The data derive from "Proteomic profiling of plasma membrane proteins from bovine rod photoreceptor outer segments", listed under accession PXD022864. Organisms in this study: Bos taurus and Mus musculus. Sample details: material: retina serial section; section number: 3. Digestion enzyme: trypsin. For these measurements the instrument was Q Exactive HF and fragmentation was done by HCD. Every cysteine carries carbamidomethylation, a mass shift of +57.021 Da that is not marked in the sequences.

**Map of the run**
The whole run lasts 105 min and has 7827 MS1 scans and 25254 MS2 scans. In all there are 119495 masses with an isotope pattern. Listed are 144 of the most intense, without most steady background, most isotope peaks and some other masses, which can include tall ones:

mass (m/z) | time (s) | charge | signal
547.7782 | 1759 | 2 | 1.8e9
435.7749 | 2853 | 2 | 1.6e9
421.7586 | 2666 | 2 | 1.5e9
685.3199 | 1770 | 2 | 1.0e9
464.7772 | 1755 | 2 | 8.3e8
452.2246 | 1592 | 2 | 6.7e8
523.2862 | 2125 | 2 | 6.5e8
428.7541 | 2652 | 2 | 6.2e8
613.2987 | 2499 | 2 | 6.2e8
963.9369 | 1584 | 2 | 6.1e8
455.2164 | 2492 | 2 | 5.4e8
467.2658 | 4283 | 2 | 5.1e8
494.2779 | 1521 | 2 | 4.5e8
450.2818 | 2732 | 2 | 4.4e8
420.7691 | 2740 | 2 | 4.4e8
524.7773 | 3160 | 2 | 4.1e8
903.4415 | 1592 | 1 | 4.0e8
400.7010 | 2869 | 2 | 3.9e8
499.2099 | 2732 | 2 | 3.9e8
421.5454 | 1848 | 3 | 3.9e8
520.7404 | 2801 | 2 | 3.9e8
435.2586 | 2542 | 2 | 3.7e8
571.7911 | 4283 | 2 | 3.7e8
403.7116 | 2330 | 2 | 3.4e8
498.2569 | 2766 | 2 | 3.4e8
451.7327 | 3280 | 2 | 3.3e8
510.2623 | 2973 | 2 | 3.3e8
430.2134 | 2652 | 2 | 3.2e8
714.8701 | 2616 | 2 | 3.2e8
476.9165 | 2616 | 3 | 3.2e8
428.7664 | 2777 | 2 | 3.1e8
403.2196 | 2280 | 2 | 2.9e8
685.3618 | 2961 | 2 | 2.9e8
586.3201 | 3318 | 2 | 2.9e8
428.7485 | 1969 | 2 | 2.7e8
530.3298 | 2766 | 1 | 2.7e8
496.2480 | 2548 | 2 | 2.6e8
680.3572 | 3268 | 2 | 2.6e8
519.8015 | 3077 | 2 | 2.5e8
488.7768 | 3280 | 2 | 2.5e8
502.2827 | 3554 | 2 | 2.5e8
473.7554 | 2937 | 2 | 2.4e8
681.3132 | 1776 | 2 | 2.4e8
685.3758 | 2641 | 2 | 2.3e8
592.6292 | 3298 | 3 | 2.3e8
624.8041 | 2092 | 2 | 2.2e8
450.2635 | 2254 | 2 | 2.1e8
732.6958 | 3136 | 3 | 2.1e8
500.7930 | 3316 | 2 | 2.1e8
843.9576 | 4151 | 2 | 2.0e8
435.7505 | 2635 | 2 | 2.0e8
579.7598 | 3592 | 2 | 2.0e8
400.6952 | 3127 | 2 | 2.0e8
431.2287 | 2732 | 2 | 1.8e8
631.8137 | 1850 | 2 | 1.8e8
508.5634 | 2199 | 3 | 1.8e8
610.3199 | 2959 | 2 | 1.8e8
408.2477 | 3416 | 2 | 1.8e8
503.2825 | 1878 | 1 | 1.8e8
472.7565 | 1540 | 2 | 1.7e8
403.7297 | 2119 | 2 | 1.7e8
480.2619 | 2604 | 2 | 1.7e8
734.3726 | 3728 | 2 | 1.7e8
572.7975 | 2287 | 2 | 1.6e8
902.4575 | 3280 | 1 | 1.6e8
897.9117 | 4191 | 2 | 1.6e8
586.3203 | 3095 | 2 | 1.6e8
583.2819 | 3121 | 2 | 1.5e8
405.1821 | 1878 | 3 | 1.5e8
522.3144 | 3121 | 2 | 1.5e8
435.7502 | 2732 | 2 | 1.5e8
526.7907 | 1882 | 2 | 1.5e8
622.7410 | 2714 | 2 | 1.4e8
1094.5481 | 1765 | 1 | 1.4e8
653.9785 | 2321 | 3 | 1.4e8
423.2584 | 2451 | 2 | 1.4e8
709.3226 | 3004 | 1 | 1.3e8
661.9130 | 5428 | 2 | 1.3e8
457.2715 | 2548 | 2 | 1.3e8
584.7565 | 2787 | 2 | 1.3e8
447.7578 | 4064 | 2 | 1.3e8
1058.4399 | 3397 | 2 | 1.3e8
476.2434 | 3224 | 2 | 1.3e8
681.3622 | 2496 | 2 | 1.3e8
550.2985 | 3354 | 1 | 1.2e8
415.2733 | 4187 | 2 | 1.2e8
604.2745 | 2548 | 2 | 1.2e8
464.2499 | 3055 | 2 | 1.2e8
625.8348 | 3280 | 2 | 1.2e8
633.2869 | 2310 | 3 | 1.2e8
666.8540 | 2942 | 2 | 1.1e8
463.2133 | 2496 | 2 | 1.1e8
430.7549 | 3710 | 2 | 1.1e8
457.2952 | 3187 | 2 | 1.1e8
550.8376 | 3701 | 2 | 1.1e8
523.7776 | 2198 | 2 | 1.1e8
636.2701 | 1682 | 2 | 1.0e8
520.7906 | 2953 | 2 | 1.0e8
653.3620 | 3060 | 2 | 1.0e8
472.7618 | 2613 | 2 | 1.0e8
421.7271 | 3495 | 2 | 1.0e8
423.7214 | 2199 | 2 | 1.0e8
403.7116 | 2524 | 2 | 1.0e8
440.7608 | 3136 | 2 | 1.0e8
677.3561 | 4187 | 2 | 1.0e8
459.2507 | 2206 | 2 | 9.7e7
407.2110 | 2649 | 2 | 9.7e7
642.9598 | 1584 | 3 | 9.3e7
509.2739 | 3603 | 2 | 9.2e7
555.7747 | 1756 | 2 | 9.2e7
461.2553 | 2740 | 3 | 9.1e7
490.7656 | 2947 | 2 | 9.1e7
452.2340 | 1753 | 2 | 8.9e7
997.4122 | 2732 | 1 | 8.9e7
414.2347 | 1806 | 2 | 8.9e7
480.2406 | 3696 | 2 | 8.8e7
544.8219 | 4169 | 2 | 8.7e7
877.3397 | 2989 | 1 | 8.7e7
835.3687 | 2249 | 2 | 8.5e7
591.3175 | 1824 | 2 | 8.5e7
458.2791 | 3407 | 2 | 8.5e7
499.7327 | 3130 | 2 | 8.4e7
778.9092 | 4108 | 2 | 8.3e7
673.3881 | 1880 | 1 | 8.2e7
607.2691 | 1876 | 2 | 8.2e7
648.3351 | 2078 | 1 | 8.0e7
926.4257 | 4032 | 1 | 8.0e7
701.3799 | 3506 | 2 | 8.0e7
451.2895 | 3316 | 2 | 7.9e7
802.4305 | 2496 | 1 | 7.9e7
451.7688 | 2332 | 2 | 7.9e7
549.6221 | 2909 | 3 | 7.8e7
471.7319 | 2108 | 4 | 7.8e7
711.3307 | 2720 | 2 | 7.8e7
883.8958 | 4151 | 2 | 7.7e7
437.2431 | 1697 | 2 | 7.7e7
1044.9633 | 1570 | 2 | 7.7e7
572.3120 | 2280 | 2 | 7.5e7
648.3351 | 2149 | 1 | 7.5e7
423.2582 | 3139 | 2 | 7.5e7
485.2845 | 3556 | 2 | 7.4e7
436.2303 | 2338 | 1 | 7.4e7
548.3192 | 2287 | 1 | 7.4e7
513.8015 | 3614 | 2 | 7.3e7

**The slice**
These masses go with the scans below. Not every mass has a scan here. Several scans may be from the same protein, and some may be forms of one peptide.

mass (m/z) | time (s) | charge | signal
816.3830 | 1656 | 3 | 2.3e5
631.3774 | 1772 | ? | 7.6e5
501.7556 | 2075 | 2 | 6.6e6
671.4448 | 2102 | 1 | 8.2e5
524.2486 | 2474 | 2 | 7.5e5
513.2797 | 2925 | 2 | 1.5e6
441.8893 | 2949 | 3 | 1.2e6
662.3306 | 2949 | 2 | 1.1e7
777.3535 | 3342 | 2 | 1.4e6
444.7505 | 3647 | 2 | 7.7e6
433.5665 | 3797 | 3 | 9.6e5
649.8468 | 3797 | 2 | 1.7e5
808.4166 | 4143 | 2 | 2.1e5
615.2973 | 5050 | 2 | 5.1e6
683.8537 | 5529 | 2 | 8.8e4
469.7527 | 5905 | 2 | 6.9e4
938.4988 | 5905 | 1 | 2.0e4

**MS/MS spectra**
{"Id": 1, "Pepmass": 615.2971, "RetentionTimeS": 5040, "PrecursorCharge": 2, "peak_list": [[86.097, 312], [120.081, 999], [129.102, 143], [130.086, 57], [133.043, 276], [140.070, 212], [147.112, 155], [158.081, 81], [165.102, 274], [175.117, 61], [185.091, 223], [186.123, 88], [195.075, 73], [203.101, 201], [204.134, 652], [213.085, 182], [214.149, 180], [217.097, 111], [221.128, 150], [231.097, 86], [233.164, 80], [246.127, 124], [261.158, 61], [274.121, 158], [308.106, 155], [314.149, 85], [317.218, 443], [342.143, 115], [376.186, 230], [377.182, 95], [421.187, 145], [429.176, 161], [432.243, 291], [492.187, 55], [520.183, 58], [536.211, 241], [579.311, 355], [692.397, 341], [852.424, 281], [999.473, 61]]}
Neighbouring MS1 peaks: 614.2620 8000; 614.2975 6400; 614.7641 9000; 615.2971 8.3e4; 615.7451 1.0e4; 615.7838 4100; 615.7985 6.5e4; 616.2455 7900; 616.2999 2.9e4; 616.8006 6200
Interpreted peaks: 147.112 (y1), 204.134 (y2), 317.218 (y3), 432.243 (y4), 579.311 (y5), 692.397 (y6), 852.424 (y7), 231.097 (b2), 129.102 (y1-H2O), 130.086 (y1-NH3), 186.123 (y2-H2O), 213.085 (b2-H2O), 520.183 (b4-H2O), 203.101 (a2), 233.164 (int. LF-CO), 246.127 (int. CL-CO), 261.158 (int. LF), 274.121 (int. CL), 308.106 (int. FC), 376.186 (int. LFD), 421.187 (int. FCL), 86.097 (imm L/I), 120.081 (imm F), 133.043 (imm C(cam))
Match: ETFCLFDIGK
Match probability: 99%

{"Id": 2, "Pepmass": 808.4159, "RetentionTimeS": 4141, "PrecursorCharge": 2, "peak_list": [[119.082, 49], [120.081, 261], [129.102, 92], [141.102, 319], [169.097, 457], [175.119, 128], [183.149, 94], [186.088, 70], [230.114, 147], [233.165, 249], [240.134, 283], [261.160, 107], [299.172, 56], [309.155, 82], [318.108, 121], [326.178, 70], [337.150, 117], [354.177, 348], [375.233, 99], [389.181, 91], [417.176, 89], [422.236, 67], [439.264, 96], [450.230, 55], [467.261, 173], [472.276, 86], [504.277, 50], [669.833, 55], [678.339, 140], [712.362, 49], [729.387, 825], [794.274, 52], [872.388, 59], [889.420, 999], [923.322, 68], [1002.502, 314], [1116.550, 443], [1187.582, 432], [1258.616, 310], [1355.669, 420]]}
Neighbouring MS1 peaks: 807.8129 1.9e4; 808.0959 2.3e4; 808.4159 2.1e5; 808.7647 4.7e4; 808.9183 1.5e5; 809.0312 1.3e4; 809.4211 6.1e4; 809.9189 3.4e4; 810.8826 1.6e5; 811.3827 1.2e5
Interpreted peaks: 175.119 (y1), 375.233 (y3), 504.277 (y4), 729.387 (y6), 889.420 (y7), 1002.502 (y8), 1116.550 (y9), 1187.582 (y10), 1258.616 (y11), 1355.669 (y12), 678.339 (y12^2+), 261.160 (b2), 712.362 (y6-NH3), 872.388 (y7-NH3), 233.165 (a2), 141.102 (int. PA-CO), 169.097 (int. PA), 186.088 (int. AN), 240.134 (int. PAA), 299.172 (int. ANI), 354.177 (int. PAAN), 467.261 (int. PAANI), 120.081 (imm F)
Match: LFPAANICPQESLR
Match probability: 99%

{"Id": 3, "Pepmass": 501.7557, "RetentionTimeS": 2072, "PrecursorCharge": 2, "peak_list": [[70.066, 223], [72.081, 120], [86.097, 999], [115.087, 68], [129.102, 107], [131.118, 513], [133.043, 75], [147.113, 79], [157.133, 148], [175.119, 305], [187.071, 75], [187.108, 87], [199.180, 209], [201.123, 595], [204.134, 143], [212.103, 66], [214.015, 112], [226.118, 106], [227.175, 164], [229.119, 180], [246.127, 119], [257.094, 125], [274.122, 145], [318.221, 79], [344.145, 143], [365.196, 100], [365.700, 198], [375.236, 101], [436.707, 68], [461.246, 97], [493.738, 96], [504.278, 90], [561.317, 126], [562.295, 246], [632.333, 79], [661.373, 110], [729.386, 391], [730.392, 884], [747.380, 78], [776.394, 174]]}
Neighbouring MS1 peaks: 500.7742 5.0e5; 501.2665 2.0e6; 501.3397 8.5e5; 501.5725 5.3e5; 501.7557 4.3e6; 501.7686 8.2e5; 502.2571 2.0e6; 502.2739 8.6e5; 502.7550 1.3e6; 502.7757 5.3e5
Relative to scan 2, the neutral mass is about 613.32 Da lighter. Recurring here: scan 2's y1, y3, y4 and y6.
Interpreted peaks: 175.119 (y1), 375.236 (y3), 504.278 (y4), 632.333 (y5), 729.386 (y6), 365.196 (y6^2+), 274.122 (b2), 436.707 (y7-NH3^2+), 246.127 (a2), 70.066 (imm P), 86.097 (imm L/I), 133.043 (imm C(cam))
Match: ICPQESLR
Match probability: 99%

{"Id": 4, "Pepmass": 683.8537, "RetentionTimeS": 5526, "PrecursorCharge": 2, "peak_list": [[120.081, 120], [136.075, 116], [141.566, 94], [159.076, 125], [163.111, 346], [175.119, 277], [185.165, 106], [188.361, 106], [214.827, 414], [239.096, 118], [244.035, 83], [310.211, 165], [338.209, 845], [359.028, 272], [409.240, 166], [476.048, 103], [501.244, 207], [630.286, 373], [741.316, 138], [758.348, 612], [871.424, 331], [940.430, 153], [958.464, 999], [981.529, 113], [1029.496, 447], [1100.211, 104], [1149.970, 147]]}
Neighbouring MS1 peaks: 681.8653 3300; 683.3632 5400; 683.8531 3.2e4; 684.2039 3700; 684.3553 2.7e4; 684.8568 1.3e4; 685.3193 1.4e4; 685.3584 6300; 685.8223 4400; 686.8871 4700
Interpreted peaks: 175.119 (y1), 501.244 (y3), 630.286 (y4), 758.348 (y5), 871.424 (y6), 958.464 (y7), 1029.496 (y8), 338.209 (b3), 409.240 (b4), 741.316 (y5-NH3), 310.211 (a3), 159.076 (int. AS), 136.075 (imm Y)
Match: [Gln->pyro-Glu]-QILASLQEYYR
Match probability: 99%

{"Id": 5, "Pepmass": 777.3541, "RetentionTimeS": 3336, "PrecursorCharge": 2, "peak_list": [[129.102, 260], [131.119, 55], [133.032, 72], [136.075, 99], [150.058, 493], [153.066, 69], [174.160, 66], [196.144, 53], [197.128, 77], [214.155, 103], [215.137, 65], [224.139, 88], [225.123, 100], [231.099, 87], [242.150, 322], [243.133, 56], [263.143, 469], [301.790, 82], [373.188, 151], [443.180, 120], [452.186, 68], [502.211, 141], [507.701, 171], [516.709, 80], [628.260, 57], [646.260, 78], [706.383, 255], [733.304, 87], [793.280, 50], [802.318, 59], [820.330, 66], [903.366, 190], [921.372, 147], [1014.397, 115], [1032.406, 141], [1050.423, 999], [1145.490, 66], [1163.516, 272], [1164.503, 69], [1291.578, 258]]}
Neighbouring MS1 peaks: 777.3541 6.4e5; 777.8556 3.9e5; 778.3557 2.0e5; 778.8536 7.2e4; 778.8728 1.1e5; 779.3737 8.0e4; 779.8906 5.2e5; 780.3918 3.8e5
Interpreted peaks: 150.058 (y1), 263.143 (y2), 502.211 (b4), 646.260 (b6), 733.304 (b7), 820.330 (b8), 921.372 (b9), 1050.423 (b10), 1163.516 (b11), 1291.578 (b12), 373.188 (y3-H2O), 628.260 (b6-H2O), 802.318 (b8-H2O), 903.366 (b9-H2O), 452.186 (b9-H2O^2+), 1032.406 (b10-H2O), 516.709 (b10-H2O^2+), 1145.490 (b11-H2O), 214.155 (int. IQ-CO), 215.137 (int. EI-CO), 225.123 (int. EI-H2O), 231.099 (int. TE), 242.150 (int. IQ), 243.133 (int. EI)
Match: KEEDGSSSTEIQLM
Match probability: 99%

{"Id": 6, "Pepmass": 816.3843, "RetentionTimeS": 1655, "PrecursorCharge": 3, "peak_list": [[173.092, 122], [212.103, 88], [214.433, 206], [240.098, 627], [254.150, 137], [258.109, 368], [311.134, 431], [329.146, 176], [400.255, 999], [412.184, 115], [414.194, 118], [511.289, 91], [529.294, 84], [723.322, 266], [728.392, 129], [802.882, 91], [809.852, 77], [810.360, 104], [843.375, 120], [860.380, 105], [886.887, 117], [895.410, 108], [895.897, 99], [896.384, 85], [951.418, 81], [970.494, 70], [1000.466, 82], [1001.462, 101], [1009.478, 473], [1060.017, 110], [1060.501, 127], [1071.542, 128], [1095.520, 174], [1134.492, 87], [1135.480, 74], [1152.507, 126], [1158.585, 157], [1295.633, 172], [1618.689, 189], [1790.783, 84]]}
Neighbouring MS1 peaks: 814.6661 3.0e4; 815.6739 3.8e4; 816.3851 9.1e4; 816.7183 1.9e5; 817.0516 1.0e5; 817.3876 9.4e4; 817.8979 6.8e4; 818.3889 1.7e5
Interpreted peaks: 400.255 (y4), 529.294 (y5), 728.392 (y7), 970.494 (y9), 1071.542 (y10), 1158.585 (y11), 1295.633 (y12), 802.882 (y15^2+), 1009.478 (y18^2+), 1095.520 (y20^2+), 258.109 (b2), 329.146 (b3), 843.375 (b7), 1152.507 (b10), 860.380 (b15^2+), 1790.783 (b16), 895.897 (b16^2+), 511.289 (y5-H2O), 1000.466 (y18-H2O^2+), 240.098 (b2-H2O), 311.134 (b3-H2O), 412.184 (b4-H2O), 1134.492 (b10-H2O), 1135.480 (b10-NH3), 886.887 (b16-H2O^2+), 951.418 (b17-NH3^2+), 173.092 (int. AT), 254.150 (int. PGV), 414.194 (int. PCR), 723.322 (int. PCRPPD)
Match: EQATPCRPPDHSTNQAQEPGVK
Match probability: 99%

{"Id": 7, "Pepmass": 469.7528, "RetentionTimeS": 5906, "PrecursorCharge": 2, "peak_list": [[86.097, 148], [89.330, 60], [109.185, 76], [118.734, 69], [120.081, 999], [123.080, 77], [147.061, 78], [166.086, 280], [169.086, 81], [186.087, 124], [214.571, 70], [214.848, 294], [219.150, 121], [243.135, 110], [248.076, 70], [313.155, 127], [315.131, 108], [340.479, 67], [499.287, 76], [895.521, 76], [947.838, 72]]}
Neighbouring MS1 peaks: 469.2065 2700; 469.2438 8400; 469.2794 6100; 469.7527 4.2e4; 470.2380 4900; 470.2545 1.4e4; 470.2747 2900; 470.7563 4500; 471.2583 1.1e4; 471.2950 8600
Interpreted peaks: 166.086 (y1), 313.155 (y2), 186.087 (b2), 315.131 (b3), 243.135 (int. EL), 86.097 (imm L/I), 120.081 (imm F)
Match: GQELVVFF
Match probability: 95%

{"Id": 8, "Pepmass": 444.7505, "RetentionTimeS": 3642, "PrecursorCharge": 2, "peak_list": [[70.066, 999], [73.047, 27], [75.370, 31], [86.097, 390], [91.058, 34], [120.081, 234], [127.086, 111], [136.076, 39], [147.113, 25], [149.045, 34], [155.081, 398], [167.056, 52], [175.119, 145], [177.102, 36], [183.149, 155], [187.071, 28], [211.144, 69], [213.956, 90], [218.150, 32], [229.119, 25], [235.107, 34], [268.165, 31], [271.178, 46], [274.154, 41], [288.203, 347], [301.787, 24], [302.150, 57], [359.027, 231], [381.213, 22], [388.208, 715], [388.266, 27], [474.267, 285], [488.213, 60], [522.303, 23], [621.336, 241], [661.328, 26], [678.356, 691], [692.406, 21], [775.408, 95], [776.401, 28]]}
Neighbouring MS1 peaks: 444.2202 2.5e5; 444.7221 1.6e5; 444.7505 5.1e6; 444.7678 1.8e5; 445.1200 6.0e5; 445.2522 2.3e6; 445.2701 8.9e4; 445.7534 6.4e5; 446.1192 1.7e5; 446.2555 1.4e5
Interpreted peaks: 175.119 (y1), 288.203 (y2), 474.267 (y4), 621.336 (y5), 678.356 (y6), 775.408 (y7), 388.208 (y7^2+), 211.144 (b2), 268.165 (b3), 271.178 (y2-NH3), 661.328 (y6-NH3), 183.149 (a2), 127.086 (int. PG-CO), 155.081 (int. PG), 187.071 (int. GE), 302.150 (int. PGF), 488.213 (int. PGFGE), 70.066 (imm P), 86.097 (imm L/I), 120.081 (imm F)
Match: LPGFGEIR
Match probability: 99%

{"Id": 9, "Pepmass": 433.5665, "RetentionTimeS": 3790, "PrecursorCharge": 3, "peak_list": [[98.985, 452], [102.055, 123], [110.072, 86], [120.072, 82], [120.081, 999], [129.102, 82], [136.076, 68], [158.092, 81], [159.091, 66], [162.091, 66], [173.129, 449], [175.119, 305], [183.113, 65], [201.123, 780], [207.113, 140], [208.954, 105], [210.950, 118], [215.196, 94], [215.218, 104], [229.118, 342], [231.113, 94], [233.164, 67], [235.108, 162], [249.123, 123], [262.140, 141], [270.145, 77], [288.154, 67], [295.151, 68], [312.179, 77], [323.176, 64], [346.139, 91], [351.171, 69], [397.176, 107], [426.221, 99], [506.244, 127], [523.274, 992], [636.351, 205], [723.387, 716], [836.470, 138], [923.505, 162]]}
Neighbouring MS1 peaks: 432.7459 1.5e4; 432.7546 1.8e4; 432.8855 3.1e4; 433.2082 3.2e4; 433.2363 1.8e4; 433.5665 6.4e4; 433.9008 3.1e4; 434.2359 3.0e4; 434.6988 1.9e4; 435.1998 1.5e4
Interpreted peaks: 175.119 (y1), 312.179 (y2), 426.221 (y3), 523.274 (y4), 262.140 (y4^2+), 636.351 (y5), 723.387 (y6), 836.470 (y7), 923.505 (y8), 229.118 (b2), 158.092 (y1-NH3), 295.151 (y2-NH3), 506.244 (y4-NH3), 201.123 (a2), 207.113 (int. FS-CO), 235.108 (int. FS), 270.145 (int. SIS-H2O), 288.154 (int. SIS), 102.055 (imm E), 110.072 (imm H), 120.081 (imm F)
Match: VEFSISLPNHR
Match probability: 99%

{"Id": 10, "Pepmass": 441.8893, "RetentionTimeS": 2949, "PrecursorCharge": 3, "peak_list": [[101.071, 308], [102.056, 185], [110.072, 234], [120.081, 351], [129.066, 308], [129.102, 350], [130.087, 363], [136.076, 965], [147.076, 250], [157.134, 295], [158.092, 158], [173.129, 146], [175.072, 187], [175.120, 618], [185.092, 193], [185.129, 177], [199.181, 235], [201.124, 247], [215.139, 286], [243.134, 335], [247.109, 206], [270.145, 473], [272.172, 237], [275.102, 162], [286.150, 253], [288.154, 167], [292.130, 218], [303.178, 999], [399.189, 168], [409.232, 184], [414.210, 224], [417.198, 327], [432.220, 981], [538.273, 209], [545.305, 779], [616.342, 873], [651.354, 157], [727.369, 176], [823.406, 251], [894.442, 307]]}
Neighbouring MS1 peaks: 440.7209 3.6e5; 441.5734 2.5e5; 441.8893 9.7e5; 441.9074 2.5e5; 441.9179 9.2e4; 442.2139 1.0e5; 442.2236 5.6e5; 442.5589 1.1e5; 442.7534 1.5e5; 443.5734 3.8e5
Interpreted peaks: 175.120 (y1), 303.178 (y2), 432.220 (y3), 545.305 (y4), 616.342 (y5), 175.072 (b2), 288.154 (b3), 417.198 (b4), 158.092 (y1-NH3), 286.150 (y2-NH3), 414.210 (y3-H2O), 727.369 (y6-NH3), 270.145 (b3-H2O), 399.189 (b4-H2O), 147.076 (a2), 157.134 (int. AL-CO), 173.129 (int. SL-CO), 185.129 (int. AL), 201.124 (int. SL), 215.139 (int. LE-CO), 243.134 (int. LE), 292.130 (int. YQ), 101.071 (imm Q), 102.056 (imm E), 136.076 (imm Y)
Match: SSLEYQALEQR
Match probability: 99%

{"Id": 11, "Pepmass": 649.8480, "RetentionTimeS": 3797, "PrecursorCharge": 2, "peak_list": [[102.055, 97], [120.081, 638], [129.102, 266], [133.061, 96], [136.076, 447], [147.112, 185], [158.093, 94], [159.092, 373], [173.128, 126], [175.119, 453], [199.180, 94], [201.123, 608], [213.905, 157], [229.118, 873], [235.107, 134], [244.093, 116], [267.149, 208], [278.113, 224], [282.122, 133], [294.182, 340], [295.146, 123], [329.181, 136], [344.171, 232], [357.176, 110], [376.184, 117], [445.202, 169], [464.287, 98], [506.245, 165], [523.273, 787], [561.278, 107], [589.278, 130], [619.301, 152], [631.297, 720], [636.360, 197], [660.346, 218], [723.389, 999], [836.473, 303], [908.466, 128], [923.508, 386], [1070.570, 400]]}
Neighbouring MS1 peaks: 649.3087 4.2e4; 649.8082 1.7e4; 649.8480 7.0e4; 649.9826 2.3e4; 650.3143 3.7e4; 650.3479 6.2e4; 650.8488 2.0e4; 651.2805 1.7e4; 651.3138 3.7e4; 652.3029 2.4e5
The same neutral mass as scan 9, at another charge and at about the same time. Shared peaks include scan 9's b2, y1, y4, y5, y6, y7 and y8.
Interpreted peaks: 175.119 (y1), 523.273 (y4), 636.360 (y5), 723.389 (y6), 836.473 (y7), 923.508 (y8), 1070.570 (y9), 229.118 (b2), 376.184 (b3), 158.093 (y1-NH3), 506.245 (y4-NH3), 445.202 (b4-H2O), 201.123 (a2), 235.107 (int. FS), 102.055 (imm E), 120.081 (imm F)
Match: VEFSISLPNHR
Match probability: 99%

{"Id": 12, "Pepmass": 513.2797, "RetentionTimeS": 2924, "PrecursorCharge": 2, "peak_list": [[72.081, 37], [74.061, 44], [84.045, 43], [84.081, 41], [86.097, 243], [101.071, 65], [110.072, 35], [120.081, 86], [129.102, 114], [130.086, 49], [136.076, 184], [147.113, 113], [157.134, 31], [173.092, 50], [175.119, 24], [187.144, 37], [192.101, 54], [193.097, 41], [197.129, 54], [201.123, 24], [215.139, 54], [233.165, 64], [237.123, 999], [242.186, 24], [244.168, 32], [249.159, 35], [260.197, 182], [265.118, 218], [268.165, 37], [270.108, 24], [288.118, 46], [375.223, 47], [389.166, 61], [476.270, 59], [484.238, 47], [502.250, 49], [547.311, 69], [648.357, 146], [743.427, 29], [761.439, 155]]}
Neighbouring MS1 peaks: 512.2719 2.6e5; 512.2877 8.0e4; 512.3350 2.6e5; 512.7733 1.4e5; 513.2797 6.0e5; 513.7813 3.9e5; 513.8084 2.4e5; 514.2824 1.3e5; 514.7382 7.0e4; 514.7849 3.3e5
Interpreted peaks: 147.113 (y1), 260.197 (y2), 375.223 (y3), 476.270 (y4), 547.311 (y5), 648.357 (y6), 761.439 (y7), 265.118 (b2), 129.102 (y1-H2O), 130.086 (y1-NH3), 242.186 (y2-H2O), 743.427 (y7-H2O), 74.061 (a1), 237.123 (a2), 173.092 (int. TA), 187.144 (int. LT-CO), 197.129 (int. LT-H2O), 215.139 (int. LT), 270.108 (int. ATD-H2O), 288.118 (int. ATD), 389.166 (int. TATD), 84.081 (imm K-NH3), 86.097 (imm L/I), 136.076 (imm Y)
Match: TYLTATDLK
Match probability: 99%

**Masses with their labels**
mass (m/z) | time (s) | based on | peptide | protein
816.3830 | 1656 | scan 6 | EQATPCRPPDHSTNQAQEPGVK | Impg1
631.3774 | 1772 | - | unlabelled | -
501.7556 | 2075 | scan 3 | ICPQESLR | Impg1
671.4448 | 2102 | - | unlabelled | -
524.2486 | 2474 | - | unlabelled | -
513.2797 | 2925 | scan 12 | TYLTATDLK | Impg1
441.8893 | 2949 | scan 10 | SSLEYQALEQR | Impg1
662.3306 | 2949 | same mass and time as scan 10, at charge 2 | SSLEYQALEQR | Impg1
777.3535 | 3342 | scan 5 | KEEDGSSSTEIQLM | Impg1
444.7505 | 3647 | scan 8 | LPGFGEIR | Impg1
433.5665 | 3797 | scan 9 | VEFSISLPNHR | Impg1
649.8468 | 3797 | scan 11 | VEFSISLPNHR | Impg1
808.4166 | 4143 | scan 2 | LFPAANICPQESLR | Impg1
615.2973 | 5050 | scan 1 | ETFCLFDIGK | Impg1
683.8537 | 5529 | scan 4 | [Gln->pyro-Glu]-QILASLQEYYR | Impg1
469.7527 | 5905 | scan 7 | GQELVVFF | Impg1
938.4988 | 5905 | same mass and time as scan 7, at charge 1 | GQELVVFF | Impg1

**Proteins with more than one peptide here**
- Scans 1, 2, 3, 4, 5, 6, 7, 8, 9, 10, 11 and 12: 11 peptides of Interphotoreceptor matrix proteoglycan 1 (Impg1, Q8R1W8). These scans cover residues 73-97, 132-141, 239-249, 280-287, 295-308, 350-358, 574-581, 598-608 and 745-766 of its 798 residues.